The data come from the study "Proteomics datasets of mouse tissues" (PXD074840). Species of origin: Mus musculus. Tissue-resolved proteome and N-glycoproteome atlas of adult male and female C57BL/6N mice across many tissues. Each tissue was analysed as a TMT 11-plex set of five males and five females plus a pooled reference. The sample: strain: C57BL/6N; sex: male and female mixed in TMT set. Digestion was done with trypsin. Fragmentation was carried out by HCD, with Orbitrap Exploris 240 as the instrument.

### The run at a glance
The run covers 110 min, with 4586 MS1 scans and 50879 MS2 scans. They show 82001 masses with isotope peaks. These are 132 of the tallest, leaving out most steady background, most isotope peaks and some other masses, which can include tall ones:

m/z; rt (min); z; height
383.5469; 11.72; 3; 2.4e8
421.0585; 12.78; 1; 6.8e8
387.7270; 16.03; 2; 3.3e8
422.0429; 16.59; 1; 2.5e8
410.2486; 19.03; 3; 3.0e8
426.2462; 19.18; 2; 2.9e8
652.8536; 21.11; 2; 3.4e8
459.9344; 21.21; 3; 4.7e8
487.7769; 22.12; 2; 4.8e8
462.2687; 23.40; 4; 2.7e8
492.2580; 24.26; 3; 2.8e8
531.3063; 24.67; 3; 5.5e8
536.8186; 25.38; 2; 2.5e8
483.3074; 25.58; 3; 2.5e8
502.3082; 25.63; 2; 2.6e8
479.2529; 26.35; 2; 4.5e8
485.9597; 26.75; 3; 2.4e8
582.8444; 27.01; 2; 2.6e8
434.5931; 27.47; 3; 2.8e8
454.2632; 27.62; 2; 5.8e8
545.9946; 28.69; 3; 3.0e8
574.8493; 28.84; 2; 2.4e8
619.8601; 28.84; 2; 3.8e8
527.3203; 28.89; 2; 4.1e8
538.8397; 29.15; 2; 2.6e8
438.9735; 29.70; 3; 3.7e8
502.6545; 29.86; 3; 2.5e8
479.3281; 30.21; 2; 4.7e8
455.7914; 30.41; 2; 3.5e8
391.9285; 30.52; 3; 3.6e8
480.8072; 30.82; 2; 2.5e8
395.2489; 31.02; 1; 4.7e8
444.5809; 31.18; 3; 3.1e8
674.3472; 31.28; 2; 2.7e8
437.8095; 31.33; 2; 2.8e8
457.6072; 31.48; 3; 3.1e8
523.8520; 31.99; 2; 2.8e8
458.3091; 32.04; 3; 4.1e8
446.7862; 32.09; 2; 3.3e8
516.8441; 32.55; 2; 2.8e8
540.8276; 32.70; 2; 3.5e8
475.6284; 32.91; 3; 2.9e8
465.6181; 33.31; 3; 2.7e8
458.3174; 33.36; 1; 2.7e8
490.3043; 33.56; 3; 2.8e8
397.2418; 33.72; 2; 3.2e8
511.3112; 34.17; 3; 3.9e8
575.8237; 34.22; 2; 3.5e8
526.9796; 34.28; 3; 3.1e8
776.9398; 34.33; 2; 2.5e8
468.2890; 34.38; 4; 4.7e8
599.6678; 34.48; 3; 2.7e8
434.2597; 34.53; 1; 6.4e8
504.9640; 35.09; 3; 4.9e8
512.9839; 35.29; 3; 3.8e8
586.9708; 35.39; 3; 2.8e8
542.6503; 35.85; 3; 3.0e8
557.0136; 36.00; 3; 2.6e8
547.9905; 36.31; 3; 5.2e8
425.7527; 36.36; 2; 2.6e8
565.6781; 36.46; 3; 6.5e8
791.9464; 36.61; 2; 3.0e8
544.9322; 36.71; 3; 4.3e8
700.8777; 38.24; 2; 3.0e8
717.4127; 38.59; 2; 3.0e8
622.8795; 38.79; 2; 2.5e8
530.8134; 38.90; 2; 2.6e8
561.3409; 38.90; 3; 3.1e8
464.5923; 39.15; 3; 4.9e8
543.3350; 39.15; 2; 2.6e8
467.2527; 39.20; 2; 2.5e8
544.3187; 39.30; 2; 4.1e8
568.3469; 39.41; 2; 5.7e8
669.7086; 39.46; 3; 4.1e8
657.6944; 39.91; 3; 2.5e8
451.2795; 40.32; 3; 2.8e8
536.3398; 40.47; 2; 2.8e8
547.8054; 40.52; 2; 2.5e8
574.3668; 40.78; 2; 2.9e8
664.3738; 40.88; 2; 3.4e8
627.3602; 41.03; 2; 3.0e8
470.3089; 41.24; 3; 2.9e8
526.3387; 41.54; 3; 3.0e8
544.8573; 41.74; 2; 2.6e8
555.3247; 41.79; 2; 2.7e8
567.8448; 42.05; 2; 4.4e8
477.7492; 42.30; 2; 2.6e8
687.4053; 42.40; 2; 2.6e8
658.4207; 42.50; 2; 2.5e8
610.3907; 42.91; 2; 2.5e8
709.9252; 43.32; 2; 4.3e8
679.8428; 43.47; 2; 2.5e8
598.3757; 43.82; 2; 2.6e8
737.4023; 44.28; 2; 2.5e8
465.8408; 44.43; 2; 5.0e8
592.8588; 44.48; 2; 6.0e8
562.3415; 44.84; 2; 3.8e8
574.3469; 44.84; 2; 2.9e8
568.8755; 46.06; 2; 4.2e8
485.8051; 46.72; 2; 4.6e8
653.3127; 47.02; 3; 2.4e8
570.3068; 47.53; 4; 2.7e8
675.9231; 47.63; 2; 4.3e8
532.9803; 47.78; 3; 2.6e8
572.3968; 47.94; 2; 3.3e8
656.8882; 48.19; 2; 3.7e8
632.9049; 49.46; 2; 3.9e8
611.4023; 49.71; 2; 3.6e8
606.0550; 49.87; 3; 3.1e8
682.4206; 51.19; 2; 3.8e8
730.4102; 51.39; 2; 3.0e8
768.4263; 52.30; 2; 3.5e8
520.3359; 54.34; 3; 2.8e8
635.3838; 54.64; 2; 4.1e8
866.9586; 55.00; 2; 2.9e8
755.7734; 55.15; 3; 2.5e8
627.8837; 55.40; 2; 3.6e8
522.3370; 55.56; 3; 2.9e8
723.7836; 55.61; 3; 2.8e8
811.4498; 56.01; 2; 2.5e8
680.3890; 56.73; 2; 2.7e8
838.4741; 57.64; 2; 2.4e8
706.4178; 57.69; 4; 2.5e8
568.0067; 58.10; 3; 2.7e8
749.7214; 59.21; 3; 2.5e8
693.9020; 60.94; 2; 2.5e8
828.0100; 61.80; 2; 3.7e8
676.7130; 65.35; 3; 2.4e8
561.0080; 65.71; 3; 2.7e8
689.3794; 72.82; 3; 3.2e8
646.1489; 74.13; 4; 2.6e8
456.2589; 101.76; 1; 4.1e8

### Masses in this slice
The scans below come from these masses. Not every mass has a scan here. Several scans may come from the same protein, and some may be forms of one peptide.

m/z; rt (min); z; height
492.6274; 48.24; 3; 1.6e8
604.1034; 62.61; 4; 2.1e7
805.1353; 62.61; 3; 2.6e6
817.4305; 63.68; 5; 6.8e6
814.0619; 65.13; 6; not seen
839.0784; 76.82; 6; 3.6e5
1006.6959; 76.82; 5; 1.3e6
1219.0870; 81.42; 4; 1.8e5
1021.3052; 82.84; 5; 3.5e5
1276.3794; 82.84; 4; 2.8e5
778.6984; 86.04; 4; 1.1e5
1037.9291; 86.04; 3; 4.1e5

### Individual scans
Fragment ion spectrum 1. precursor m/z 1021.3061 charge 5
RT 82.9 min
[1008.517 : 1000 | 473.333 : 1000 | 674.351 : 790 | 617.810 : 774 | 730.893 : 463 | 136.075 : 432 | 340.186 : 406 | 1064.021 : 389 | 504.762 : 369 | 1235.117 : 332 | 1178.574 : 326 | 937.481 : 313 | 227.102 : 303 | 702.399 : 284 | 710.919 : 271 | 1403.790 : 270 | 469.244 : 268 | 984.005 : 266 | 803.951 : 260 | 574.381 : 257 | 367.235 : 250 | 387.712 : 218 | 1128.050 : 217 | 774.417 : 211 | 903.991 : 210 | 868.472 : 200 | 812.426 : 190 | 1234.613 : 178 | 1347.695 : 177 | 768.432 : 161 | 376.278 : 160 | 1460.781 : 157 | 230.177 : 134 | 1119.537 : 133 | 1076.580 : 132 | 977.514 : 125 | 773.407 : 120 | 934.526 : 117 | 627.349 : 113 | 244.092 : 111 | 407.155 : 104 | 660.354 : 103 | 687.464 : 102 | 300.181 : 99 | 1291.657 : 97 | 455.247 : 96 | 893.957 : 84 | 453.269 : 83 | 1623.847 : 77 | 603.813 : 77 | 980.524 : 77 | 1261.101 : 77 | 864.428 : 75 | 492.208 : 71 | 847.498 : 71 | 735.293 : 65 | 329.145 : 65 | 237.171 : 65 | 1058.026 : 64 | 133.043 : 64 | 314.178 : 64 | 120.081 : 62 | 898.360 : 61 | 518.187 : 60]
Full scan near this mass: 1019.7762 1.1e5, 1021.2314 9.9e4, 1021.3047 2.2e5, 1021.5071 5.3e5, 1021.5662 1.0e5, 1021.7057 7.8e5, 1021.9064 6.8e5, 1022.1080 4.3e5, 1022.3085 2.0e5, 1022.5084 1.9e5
Identified fragments: y1 +K[+229.1629] (376.278), y2 +P (473.333), y2²⁺ (237.171), y3 +T (574.381), y4 +L (687.464), y5 +C[+57.0215] (847.498), y6 +S (934.526), y8²⁺ +K[+229.1629]E (710.919), y9²⁺ +D (768.432), y10²⁺ +A (803.951), y11²⁺ +E (868.472), y12²⁺ +A (903.991), y13²⁺ +C[+57.0215] (984.005), y14²⁺ +C[+57.0215] (1064.021), y15²⁺ +Q (1128.050), y16²⁺ +T (1178.574), y17²⁺ +L (1235.117), y18²⁺ +I (1291.657), b1 +[+229.1629]-H (367.235), b3 +PY (627.349), b3²⁺ (314.178), b4 +F (774.417), b4²⁺ (387.712), b5 +Y (937.481), b5²⁺ (469.244), b6 +A (1008.517), b6²⁺ (504.762), b8 +PE (1234.613), b8²⁺ (617.810), b9 +L (1347.695), b9²⁺ (674.351), b10 +L (1460.781), b10²⁺ (730.893), b11 +Y (1623.847), b11²⁺ (812.426), b12²⁺ +Y (893.957), b15²⁺ +AEQ (1058.026), b18²⁺ +YNE (1261.101), y8-NH3 (1403.790), y8-NH3²⁺ (702.399), y15-NH3²⁺ (1119.537), a6 (980.524), internal PE (227.102), internal NE (244.092), internal AEQ (329.145), internal PEL (340.186), internal YNE (407.155), internal PELL (453.269), internal YAEQ (492.208), immonium F (120.081), immonium C(cam) (133.043), immonium Y (136.075)
Hits:
1. [+229.1629]-HPYFYAPELLYYAEQYNEILTQC[+57.0215]C[+57.0215]AEADK[+229.1629]ESC[+57.0215]LTPK[+229.1629]	almost certain
From: Albumin (Alb, P07724)

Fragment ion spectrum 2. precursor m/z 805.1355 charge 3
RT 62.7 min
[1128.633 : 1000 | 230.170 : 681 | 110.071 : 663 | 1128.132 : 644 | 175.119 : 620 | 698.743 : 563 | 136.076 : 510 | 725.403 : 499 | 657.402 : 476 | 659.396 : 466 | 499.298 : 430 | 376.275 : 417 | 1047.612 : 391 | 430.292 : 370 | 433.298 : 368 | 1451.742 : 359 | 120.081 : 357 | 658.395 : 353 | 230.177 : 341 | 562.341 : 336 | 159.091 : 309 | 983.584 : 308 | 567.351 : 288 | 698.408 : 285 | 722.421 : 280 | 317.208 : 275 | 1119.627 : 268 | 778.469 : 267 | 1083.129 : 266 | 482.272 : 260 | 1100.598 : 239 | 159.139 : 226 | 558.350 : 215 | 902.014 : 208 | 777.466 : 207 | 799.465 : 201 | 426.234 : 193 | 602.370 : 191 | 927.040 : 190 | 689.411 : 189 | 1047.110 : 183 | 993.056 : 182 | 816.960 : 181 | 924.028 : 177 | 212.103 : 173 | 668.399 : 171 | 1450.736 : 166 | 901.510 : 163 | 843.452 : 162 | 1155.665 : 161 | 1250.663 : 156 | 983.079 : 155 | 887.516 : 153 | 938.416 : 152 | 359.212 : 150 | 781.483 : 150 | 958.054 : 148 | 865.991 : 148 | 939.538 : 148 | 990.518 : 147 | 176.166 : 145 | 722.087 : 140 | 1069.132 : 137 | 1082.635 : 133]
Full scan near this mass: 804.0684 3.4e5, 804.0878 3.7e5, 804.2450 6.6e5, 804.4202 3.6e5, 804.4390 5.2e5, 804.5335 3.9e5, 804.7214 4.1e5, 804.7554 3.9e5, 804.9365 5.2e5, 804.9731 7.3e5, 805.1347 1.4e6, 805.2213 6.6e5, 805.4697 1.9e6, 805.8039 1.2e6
Identified fragments: y1 +R (175.119), y4 +PNL (499.298), y7 +C[+57.0215]AI (843.452), y9²⁺ +K[+229.1629]L (657.402), y12²⁺ +FGD (816.960), y14²⁺ +TL (924.028), b1 +[+229.1629]-S (317.208), b2 +L (430.292), b3 +H (567.351), b4 +T (668.399), b5 +L (781.483), b8 +FGD (1100.598), b11²⁺ +K[+229.1629]LC[+57.0215] (865.991), b12²⁺ +A (901.510), b13²⁺ +I (958.054), y4-NH3 (482.272), b10-NH3²⁺ (777.466), prec-NH3³⁺ (799.465), immonium H (110.071), immonium F (120.081), whole tag (230.170), b12²⁺ isotope (902.014)
Hits:
1. [+229.1629]-SLHTLFGDK[+229.1629]LC[+57.0215]AIPNLR	highly likely
From: Albumin (Alb, P07724)

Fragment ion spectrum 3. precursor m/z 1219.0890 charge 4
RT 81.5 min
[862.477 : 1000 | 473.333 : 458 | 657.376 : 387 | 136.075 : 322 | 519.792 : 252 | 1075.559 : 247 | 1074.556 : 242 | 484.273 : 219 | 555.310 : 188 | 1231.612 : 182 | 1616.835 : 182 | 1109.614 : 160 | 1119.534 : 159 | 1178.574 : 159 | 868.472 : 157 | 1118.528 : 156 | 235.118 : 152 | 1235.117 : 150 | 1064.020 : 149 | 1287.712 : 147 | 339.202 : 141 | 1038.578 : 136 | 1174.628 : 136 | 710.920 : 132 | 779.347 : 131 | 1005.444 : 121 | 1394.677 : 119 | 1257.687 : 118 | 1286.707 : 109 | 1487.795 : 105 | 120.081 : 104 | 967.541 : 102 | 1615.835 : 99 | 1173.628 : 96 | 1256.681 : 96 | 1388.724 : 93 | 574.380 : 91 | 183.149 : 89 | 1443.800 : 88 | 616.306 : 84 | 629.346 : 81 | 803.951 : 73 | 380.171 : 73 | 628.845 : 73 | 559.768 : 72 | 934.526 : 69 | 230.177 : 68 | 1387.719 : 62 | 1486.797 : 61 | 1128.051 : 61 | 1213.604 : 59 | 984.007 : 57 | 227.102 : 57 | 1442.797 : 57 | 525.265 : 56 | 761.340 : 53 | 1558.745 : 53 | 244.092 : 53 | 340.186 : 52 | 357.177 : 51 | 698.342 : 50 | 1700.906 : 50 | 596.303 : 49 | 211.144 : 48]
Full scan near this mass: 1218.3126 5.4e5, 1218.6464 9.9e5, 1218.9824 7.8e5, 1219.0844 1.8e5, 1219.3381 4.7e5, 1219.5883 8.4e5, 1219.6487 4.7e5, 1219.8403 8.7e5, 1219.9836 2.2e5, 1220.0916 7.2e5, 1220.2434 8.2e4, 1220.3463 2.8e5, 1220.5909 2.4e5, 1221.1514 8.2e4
Compared with scan 1, this peptide measures about 229.17 Da lighter. The peaks in common include that scan's y8²⁺, y10²⁺, y11²⁺, y13²⁺, y14²⁺, y15²⁺, y16²⁺ and y17²⁺. Moved by the same mass, divided by the ion's charge: that scan's b6 to 779.347, b8 to 1005.444, b9 to 1118.528, b9²⁺ to 559.768, b10 to 1231.612.
Identified fragments: y2 +PK[+229.1629] (473.333), y3 +T (574.380), y6 +SC[+57.0215]L (934.526), y8²⁺ +K[+229.1629]E (710.920), y10²⁺ +AD (803.951), y11²⁺ +E (868.472), y13²⁺ +C[+57.0215]A (984.007), y14²⁺ +C[+57.0215] (1064.020), y15²⁺ +Q (1128.051), y16²⁺ +T (1178.574), y17²⁺ +L (1235.117), y22²⁺ (1558.745), b2 +HP (235.118), b6 (779.347), b8 +PE (1005.444), b9 +L (1118.528), b9²⁺ (559.768), b10 +L (1231.612), b10²⁺ (616.306), b11 +Y (1394.677), y15-NH3²⁺ (1119.534), b3-H2O (380.171), b6-H2O (761.340), b10-H2O (1213.604), internal PEL (340.186), internal NEI (357.177), immonium F (120.081), immonium Y (136.075)
Hits:
1. HPYFYAPELLYYAEQYNEILTQC[+57.0215]C[+57.0215]AEADK[+229.1629]ESC[+57.0215]LTPK[+229.1629]	almost certain
From: Albumin (Alb, P07724)

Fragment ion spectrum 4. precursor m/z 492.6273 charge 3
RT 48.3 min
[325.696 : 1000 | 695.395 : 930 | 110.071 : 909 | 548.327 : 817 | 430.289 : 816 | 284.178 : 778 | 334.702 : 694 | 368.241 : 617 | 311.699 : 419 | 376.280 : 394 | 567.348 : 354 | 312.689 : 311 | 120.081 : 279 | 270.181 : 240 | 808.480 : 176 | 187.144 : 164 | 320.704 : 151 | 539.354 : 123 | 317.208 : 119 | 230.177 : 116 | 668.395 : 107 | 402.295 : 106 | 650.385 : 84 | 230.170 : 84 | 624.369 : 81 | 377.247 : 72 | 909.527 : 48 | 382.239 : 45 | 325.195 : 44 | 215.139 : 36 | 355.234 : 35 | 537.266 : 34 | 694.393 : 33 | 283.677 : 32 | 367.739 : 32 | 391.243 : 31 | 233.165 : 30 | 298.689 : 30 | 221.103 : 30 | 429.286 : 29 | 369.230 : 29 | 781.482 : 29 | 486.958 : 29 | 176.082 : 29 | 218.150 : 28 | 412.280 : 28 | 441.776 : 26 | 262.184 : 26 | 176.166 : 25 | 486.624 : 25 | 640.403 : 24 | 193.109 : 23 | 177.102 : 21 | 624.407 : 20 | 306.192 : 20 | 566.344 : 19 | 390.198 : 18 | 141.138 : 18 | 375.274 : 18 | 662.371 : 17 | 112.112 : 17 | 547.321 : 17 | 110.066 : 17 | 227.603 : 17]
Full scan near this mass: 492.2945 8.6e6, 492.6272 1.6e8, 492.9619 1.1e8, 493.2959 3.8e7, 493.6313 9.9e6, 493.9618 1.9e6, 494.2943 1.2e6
Relative to scan 2, this peptide measures about 937.52 Da lighter. Recurring here: that scan's b2, b3, b4 and b5.
Identified fragments: y1 +K[+229.1629] (376.280), y3 +GD (548.327), y4 +F (695.395), y5 +L (808.480), y6 +T (909.527), b2 +[+229.1629]-SL (430.289), b3 +H (567.348), b3²⁺ (284.178), b4 +T (668.395), b4²⁺ (334.702), b5 +L (781.482), b5²⁺ (391.243), b2-H2O (412.280), b4-H2O (650.385), b4-H2O²⁺ (325.696), b5-H2O²⁺ (382.239), a2 (402.295), a3 (539.354), a4 (640.403), prec-H2O³⁺ (486.624), internal TL-CO (187.144), internal TL (215.139), immonium H (110.071), immonium F (120.081), whole tag (230.170), prec-H2O³⁺ isotope (486.958)
Hits:
1. [+229.1629]-SLHTLFGDK[+229.1629]	almost certain
From: Albumin (Alb, P07724)

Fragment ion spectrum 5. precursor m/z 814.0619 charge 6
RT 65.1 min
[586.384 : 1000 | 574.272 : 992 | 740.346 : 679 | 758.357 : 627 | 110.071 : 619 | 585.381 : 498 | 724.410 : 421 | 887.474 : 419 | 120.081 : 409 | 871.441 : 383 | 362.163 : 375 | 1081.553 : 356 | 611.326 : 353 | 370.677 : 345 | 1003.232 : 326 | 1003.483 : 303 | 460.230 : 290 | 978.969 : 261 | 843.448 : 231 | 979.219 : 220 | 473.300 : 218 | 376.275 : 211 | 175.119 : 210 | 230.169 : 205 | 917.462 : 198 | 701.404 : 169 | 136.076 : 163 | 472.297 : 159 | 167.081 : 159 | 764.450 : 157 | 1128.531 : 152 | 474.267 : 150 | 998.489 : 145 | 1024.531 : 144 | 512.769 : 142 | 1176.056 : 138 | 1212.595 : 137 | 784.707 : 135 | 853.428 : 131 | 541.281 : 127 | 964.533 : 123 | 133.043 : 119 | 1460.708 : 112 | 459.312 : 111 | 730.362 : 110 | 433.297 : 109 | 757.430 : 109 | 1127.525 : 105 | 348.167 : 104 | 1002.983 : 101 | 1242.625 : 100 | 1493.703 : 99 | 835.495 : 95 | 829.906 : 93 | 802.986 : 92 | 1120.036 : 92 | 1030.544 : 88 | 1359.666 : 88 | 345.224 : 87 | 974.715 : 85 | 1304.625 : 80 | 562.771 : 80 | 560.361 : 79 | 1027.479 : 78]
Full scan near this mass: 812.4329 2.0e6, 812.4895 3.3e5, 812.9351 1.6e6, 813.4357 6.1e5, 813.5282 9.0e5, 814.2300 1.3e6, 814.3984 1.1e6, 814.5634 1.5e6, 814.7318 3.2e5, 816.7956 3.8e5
Identified fragments: y1 +R (175.119), y3 +VA (345.224), y4 +E (474.267), y5 +H (611.326), y6 +L (724.410), y7 +Y (887.474), y8 +H (1024.531), y8²⁺ (512.769), y9 +G (1081.553), y9²⁺ (541.281), y11 +FM (1359.666), y12 +T (1460.708), y14²⁺ +PT (829.906), y31³⁺ (1304.625), b3 +[+229.1629]-DDN (574.272), b5 +PS (758.357), b6 +L (871.441), b5-H2O (740.346), b6-H2O (853.428), a5 (730.362), immonium H (110.071), immonium F (120.081), immonium C(cam) (133.043), immonium Y (136.076), whole tag (230.169)
Hits:
1. [+229.1629]-DDNPSLPPFERPEAEAMC[+57.0215]TSFK[+229.1629]ENPTTFMGHYLHEVAR	highly likely
From: Albumin (Alb, P07724)

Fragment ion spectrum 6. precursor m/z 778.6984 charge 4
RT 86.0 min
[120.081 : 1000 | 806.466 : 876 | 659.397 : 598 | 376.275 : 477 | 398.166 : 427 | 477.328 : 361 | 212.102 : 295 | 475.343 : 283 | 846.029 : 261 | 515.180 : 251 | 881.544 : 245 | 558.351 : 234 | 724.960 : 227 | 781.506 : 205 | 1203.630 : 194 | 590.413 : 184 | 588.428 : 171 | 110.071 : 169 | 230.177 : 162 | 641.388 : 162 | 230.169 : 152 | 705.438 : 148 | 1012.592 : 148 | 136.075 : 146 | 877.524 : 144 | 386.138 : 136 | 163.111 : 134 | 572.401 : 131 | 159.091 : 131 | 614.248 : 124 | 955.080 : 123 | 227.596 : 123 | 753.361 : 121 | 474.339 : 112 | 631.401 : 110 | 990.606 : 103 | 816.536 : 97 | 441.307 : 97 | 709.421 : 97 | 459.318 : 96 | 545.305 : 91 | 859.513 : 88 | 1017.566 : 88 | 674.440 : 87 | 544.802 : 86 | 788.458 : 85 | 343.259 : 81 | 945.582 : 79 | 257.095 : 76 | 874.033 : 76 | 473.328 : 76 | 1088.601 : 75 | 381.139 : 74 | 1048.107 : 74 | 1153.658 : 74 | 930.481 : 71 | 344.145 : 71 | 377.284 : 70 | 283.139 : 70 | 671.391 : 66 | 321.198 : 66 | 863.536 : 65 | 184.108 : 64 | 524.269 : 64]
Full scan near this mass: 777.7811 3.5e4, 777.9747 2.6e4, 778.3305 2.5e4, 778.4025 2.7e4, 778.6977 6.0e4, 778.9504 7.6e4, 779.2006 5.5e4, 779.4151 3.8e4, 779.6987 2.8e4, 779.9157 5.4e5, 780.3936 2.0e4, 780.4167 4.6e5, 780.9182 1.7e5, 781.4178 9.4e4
Identified fragments: y1 +K[+229.1629] (376.275), y2 +T (477.328), y3 +L (590.413), y4 +D (705.438), y6 +AT (877.524), y7 +L (990.606), y8²⁺ +K[+229.1629] (674.440), y9²⁺ +T (724.960), y10²⁺ +I (781.506), y11²⁺ +E (846.029), y12²⁺ +A (881.544), y13²⁺ +F (955.080), y14²⁺ +D (1012.592), y15²⁺ +A (1048.107), b1 +[+229.1629]-L (343.259), b3 +SQ (558.351), b4 +T (659.397), b5 +F (806.466), b7 +PN (1017.566), b8 +A (1088.601), b9 +D (1203.630), b17²⁺ (1153.658), y2-H2O (459.318), y3-H2O (572.401), y6-H2O (859.513), b4-H2O (641.388), b5-H2O (788.458), a4 (631.401), internal PN-CO (184.108), internal PN (212.102), internal PNA (283.139), immonium F (120.081)
Hits:
1. [+229.1629]-LSQTFPNADFAEITK[+229.1629]LATDLTK[+229.1629]	highly likely
From: Albumin (Alb, P07724)

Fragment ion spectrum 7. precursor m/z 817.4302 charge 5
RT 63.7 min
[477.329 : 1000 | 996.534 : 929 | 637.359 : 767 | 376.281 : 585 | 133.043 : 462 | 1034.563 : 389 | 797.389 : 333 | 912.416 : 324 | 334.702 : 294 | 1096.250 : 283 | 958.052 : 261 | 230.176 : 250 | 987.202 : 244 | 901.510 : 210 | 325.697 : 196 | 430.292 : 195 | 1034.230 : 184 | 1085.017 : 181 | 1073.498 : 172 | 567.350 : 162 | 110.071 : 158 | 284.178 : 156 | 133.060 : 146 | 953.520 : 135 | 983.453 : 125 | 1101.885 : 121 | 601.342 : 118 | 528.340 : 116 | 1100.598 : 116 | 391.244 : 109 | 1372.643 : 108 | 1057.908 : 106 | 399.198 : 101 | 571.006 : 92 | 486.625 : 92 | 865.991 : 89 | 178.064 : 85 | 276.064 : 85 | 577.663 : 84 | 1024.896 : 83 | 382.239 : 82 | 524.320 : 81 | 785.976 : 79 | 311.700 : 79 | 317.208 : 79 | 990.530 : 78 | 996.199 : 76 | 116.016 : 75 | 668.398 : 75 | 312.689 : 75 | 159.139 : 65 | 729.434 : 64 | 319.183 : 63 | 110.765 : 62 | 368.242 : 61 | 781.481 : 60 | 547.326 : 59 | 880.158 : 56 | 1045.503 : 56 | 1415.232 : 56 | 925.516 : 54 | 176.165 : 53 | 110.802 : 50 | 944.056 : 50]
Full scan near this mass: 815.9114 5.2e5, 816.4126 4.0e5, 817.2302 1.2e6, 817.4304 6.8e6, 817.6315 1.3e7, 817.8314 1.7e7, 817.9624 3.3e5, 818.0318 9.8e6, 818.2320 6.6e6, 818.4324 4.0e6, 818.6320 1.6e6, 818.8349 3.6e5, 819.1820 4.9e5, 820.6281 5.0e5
Compared with scan 2, this peptide measures about 1669.73 Da heavier. The peaks in common include scan 2's b2, b3, b4, b5, b8, b11²⁺, b12²⁺ and b13²⁺.
Identified fragments: y1 +K[+229.1629] (376.281), y2 +T (477.329), y3 +C[+57.0215] (637.359), y3²⁺ (319.183), y4 +C[+57.0215] (797.389), y4²⁺ (399.198), y5 +D (912.416), y6 +A (983.453), y16²⁺ (1085.017), b1 +[+229.1629]-S (317.208), b2 +L (430.292), b3 +H (567.350), b3²⁺ (284.178), b4 +T (668.398), b4²⁺ (334.702), b5 +L (781.481), b5²⁺ (391.244), b8 +FGD (1100.598), b9²⁺ +K[+229.1629] (729.434), b9³⁺ (486.625), b10²⁺ +L (785.976), b10³⁺ (524.320), b11²⁺ +C[+57.0215] (865.991), b11³⁺ (577.663), b12²⁺ +A (901.510), b12³⁺ (601.342), b13²⁺ +I (958.052), b19³⁺ (880.158), b21³⁺ +YG (953.520), b22³⁺ +E (996.534), b23³⁺ +L (1034.230), b24³⁺ +A (1057.908), b25³⁺ +D (1096.250), b4-H2O²⁺ (325.697), b5-H2O²⁺ (382.239), internal DC[+57.0215] (276.064), immonium H (110.071), immonium C(cam) (133.043), b23³⁺ isotope (1034.563)
Hits:
1. [+229.1629]-SLHTLFGDK[+229.1629]LC[+57.0215]AIPNLRENYGELADC[+57.0215]C[+57.0215]TK[+229.1629]	almost certain
From: Albumin (Alb, P07724)

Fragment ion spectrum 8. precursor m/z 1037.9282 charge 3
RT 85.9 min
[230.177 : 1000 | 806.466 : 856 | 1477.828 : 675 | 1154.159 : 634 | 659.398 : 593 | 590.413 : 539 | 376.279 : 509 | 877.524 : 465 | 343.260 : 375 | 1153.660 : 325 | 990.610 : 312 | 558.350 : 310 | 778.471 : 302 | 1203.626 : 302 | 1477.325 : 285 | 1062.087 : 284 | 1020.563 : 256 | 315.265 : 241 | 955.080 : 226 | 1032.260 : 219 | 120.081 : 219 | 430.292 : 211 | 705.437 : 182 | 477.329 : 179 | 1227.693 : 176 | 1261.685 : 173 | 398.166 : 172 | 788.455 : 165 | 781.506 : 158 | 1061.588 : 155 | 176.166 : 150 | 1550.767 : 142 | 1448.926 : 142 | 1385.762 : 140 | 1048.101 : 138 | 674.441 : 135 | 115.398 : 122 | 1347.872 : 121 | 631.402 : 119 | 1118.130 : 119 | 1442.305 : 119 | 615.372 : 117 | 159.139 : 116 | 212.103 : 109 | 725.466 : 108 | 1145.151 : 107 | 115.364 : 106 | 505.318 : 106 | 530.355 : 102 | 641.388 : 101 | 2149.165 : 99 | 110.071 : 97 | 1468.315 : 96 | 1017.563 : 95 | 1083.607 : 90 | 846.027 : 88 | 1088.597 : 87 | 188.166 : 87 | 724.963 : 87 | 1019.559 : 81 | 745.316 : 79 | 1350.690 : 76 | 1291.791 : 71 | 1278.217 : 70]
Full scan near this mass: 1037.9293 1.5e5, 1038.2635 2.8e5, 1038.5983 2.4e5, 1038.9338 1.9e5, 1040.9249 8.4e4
Same neutral mass as scan 6, at another charge and at about the same time. The peaks in common include scan 6's y6, y7, y8²⁺, y9²⁺, y10²⁺, y11²⁺, y13²⁺ and y15²⁺.
Identified fragments: y1 +K[+229.1629] (376.279), y2 +T (477.329), y3 +L (590.413), y4 +D (705.437), y6 +AT (877.524), y7 +L (990.610), y8 +K[+229.1629] (1347.872), y8²⁺ (674.441), y9 +T (1448.926), y9²⁺ (724.963), y10²⁺ +I (781.506), y11²⁺ +E (846.027), y13²⁺ +FA (955.080), y15²⁺ +AD (1048.101), b1 +[+229.1629]-L (343.260), b2 +S (430.292), b3 +Q (558.350), b4 +T (659.398), b5 +F (806.466), b7 +PN (1017.563), b8 +A (1088.597), b9 +D (1203.626), b10 +F (1350.690), b12 +AE (1550.767), b15²⁺ +ITK[+229.1629] (1061.588), b16²⁺ +L (1118.130), b17²⁺ +A (1153.660), b19²⁺ +TD (1261.685), b4-H2O (641.388), b5-H2O (788.455), b17-NH3²⁺ (1145.151), a1 (315.265), a3 (530.355), a4 (631.402), a5 (778.471), prec-NH3³⁺ (1032.260), internal PN (212.103), internal PNAD (398.166), immonium F (120.081), y9²⁺ isotope (725.466), b15²⁺ isotope (1062.087), b17²⁺ isotope (1154.159)
Hits:
1. [+229.1629]-LSQTFPNADFAEITK[+229.1629]LATDLTK[+229.1629]	highly likely
From: Albumin (Alb, P07724)

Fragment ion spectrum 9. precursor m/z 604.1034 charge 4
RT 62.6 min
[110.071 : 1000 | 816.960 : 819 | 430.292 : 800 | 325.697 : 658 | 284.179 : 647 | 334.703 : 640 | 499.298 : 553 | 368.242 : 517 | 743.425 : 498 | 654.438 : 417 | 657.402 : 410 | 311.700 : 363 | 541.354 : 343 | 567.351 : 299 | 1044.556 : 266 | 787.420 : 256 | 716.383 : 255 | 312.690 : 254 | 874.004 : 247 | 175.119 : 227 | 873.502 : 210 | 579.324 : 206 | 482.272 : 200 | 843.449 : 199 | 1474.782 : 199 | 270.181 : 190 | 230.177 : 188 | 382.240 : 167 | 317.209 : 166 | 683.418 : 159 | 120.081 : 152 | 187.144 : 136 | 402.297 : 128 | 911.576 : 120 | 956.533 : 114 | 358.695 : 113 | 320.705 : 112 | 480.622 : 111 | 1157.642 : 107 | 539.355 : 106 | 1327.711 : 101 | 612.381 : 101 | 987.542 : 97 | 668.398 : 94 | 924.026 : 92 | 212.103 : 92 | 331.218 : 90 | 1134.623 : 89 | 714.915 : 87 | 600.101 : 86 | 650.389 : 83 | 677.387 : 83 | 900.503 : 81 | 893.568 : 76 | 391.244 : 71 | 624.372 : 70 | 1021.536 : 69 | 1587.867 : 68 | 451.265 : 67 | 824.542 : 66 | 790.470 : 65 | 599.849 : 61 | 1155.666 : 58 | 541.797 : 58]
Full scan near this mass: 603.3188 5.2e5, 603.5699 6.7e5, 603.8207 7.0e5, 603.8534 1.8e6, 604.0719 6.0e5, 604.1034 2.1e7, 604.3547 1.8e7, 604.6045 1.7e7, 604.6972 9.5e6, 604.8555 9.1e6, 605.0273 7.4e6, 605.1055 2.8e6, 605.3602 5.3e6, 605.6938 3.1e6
The same neutral mass as scan 2, at another charge and at about the same time. Recurring here: scan 2's b3, b4, y1, y4, y7, y9²⁺, y12²⁺ and y14²⁺.
Identified fragments: y1 +R (175.119), y4 +PNL (499.298), y5 +I (612.381), y6 +A (683.418), y7 +C[+57.0215] (843.449), y8 +L (956.533), y9²⁺ +K[+229.1629] (657.402), y10²⁺ +D (714.915), y11²⁺ +G (743.425), y12²⁺ +F (816.960), y13²⁺ +L (873.502), y14²⁺ +T (924.026), b1 +[+229.1629]-S (317.209), b2 +L (430.292), b3 +H (567.351), b3²⁺ (284.179), b4 +T (668.398), b4²⁺ (334.703), b5²⁺ +L (391.244), y4-NH3 (482.272), b4-H2O (650.389), b4-H2O²⁺ (325.697), b5-H2O²⁺ (382.240), b8-H2O²⁺ (541.797), a2 (402.297), a3 (539.355), prec-NH3⁴⁺ (599.849), internal PN (212.103), internal FGDK[+229.1629] (677.387), immonium H (110.071), immonium F (120.081), prec-NH3⁴⁺ isotope (600.101), y13²⁺ isotope (874.004)
Hits:
1. [+229.1629]-SLHTLFGDK[+229.1629]LC[+57.0215]AIPNLR	highly likely
From: Albumin (Alb, P07724)
Apparently also in the isolation window: [+229.1629]-TPILLGSLAHQIYR, 3+, precursor 604.36. Ions: y3 (451.265), b3 (541.354), y4 (579.324), b4 (654.438), y5 (716.383), y6 (787.420), b6 (824.542), y7 (900.503), b7 (911.576), y8 (987.542), y9 (1044.556), y10 (1157.642)

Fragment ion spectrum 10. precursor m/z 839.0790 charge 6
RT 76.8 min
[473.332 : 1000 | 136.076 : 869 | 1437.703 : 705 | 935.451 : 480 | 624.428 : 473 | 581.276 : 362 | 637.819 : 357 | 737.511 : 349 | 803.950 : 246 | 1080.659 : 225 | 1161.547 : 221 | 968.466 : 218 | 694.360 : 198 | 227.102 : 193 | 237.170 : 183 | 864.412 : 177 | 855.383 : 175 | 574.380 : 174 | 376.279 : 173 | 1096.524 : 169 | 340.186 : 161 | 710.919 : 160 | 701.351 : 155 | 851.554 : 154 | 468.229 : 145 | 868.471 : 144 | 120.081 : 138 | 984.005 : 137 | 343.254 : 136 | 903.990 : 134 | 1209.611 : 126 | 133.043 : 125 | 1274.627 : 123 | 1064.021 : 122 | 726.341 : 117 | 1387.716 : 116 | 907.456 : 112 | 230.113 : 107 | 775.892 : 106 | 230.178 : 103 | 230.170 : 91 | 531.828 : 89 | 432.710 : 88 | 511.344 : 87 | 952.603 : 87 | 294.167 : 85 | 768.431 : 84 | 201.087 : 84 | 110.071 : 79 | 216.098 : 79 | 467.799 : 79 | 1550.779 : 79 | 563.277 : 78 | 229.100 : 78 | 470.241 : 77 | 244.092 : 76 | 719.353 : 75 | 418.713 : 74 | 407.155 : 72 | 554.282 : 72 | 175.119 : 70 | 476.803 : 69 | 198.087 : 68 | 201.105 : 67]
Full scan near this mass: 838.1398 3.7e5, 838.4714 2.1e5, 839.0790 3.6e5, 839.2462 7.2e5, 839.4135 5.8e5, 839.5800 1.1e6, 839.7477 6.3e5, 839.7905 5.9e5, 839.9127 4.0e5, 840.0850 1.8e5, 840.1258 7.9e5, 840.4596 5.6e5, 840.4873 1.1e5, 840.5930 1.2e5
Relative to scan 1, this peptide measures about 73.06 Da lighter. Recurring here: that scan's y3, y8²⁺, y9²⁺, y10²⁺, y11²⁺, y12²⁺, y13²⁺ and y14²⁺. Shifted by that mass, divided by the ion's charge: scan 1's b1 to 294.167 (b2 here), b3 to 554.282 (b4 here), b4 to 701.351 (b5 here), b5 to 864.412 (b6 here), b5²⁺ to 432.710 (b6²⁺ here).
Identified fragments: y1 +K[+229.1629] (376.279), y2 +P (473.332), y2²⁺ (237.170), y3 +T (574.380), y8²⁺ (710.919), y9²⁺ +D (768.431), y10²⁺ +A (803.950), y11²⁺ +E (868.471), y12²⁺ +A (903.990), y13²⁺ +C[+57.0215] (984.005), y14²⁺ +C[+57.0215] (1064.021), b2 +RH (294.167), b4 +PY (554.282), b5 +F (701.351), b6 +Y (864.412), b6²⁺ (432.710), b7 +A (935.451), b7²⁺ (468.229), b9 +PE (1161.547), b9²⁺ (581.276), b10 +L (1274.627), b10²⁺ (637.819), b11 +L (1387.716), b11²⁺ (694.360), b12 +Y (1550.779), b12²⁺ (775.892), b23³⁺ (968.466), a7 (907.456), internal AE (201.087), internal NE-CO (216.098), internal PE (227.102), internal TQ (230.113), internal NE (244.092), internal PEL (340.186), internal YNE (407.155), immonium H (110.071), immonium F (120.081), immonium C(cam) (133.043), immonium Y (136.076), whole tag (230.170)
Hits:
1. RHPYFYAPELLYYAEQYNEILTQC[+57.0215]C[+57.0215]AEADK[+229.1629]ESC[+57.0215]LTPK[+229.1629]	almost certain
From: Albumin (Alb, P07724)

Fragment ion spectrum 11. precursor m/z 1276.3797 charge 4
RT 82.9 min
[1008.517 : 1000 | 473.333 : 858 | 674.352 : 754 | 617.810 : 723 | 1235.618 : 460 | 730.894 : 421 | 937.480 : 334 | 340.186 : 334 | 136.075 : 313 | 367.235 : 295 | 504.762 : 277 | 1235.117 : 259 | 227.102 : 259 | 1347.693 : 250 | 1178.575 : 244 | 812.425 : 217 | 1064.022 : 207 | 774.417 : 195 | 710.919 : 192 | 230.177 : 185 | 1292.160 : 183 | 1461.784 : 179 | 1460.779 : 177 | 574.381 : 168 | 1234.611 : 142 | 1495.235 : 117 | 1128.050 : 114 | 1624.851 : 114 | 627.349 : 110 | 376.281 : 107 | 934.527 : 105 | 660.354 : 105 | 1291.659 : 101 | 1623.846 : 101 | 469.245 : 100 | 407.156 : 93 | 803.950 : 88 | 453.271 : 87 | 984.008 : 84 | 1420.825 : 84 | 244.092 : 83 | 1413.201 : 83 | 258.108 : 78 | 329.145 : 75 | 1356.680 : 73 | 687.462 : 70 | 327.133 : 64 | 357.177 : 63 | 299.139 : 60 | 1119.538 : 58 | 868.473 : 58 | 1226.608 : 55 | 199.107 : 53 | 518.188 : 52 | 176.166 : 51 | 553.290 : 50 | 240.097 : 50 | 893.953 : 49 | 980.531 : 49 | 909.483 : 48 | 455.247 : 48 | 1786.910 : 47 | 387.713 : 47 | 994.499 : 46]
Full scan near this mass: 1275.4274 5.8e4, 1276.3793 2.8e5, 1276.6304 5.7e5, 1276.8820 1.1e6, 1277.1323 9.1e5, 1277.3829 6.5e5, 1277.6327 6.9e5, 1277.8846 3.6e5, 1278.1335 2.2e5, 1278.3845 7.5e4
The same neutral mass as scan 1, at another charge and at about the same time. The peaks in common include scan 1's y10²⁺, y11²⁺, y13²⁺, y14²⁺, y15²⁺, y16²⁺, y17²⁺ and y18²⁺.
Identified fragments: y1 +K[+229.1629] (376.281), y2 +P (473.333), y3 +T (574.381), y4 +L (687.462), y6 +SC[+57.0215] (934.527), y8 +K[+229.1629]E (1420.825), y8²⁺ (710.919), y10²⁺ +AD (803.950), y11²⁺ +E (868.473), y13²⁺ +C[+57.0215]A (984.008), y14²⁺ +C[+57.0215] (1064.022), y15²⁺ +Q (1128.050), y16²⁺ +T (1178.575), y17²⁺ +L (1235.117), y18²⁺ +I (1291.659), y20²⁺ +NE (1413.201), b1 +[+229.1629]-H (367.235), b3 +PY (627.349), b4 +F (774.417), b4²⁺ (387.713), b5 +Y (937.480), b5²⁺ (469.245), b6 +A (1008.517), b6²⁺ (504.762), b7²⁺ +P (553.290), b8 +E (1234.611), b8²⁺ (617.810), b9 +L (1347.693), b9²⁺ (674.352), b10 +L (1460.779), b10²⁺ (730.894), b11 +Y (1623.846), b11²⁺ (812.425), b12 +Y (1786.910), b12²⁺ (893.953), y15-NH3²⁺ (1119.538), y17-NH3²⁺ (1226.608), a5 (909.483), internal TP (199.107), internal PE (227.102), internal EQ-H2O (240.097), internal NE (244.092), internal EQ (258.108), internal YY-CO (299.139), internal YY (327.133), internal AEQ (329.145), internal PEL (340.186), internal NEI (357.177), internal YNE (407.156), internal PELL (453.271), immonium Y (136.075), y17²⁺ isotope (1235.618), y18²⁺ isotope (1292.160), b10 isotope (1461.784), b11 isotope (1624.851)
Hits:
1. [+229.1629]-HPYFYAPELLYYAEQYNEILTQC[+57.0215]C[+57.0215]AEADK[+229.1629]ESC[+57.0215]LTPK[+229.1629]	almost certain
From: Albumin (Alb, P07724)

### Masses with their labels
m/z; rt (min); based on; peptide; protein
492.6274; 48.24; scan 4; [+229.1629]-SLHTLFGDK[+229.1629]; Alb
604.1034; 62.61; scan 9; [+229.1629]-SLHTLFGDK[+229.1629]LC[+57.0215]AIPNLR; Alb
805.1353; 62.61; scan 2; [+229.1629]-SLHTLFGDK[+229.1629]LC[+57.0215]AIPNLR; Alb
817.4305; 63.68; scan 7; [+229.1629]-SLHTLFGDK[+229.1629]LC[+57.0215]AIPNLRENYGELADC[+57.0215]C[+57.0215]TK[+229.1629]; Alb
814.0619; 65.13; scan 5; [+229.1629]-DDNPSLPPFERPEAEAMC[+57.0215]TSFK[+229.1629]ENPTTFMGHYLHEVAR; Alb
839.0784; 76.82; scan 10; RHPYFYAPELLYYAEQYNEILTQC[+57.0215]C[+57.0215]AEADK[+229.1629]ESC[+57.0215]LTPK[+229.1629]; Alb
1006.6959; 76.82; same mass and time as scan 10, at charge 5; RHPYFYAPELLYYAEQYNEILTQC[+57.0215]C[+57.0215]AEADK[+229.1629]ESC[+57.0215]LTPK[+229.1629]; Alb
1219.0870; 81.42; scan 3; HPYFYAPELLYYAEQYNEILTQC[+57.0215]C[+57.0215]AEADK[+229.1629]ESC[+57.0215]LTPK[+229.1629]; Alb
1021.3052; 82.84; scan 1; [+229.1629]-HPYFYAPELLYYAEQYNEILTQC[+57.0215]C[+57.0215]AEADK[+229.1629]ESC[+57.0215]LTPK[+229.1629]; Alb
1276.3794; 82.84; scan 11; [+229.1629]-HPYFYAPELLYYAEQYNEILTQC[+57.0215]C[+57.0215]AEADK[+229.1629]ESC[+57.0215]LTPK[+229.1629]; Alb
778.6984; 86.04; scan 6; [+229.1629]-LSQTFPNADFAEITK[+229.1629]LATDLTK[+229.1629]; Alb
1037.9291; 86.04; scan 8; [+229.1629]-LSQTFPNADFAEITK[+229.1629]LATDLTK[+229.1629]; Alb

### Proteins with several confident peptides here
- Scans 1, 2, 3, 4, 5, 6, 7, 8, 9, 10 and 11: 7 peptides of Albumin (Alb, P07724). These scans cover residues 89-117, 131-205 and 243-264 of its 608 residues.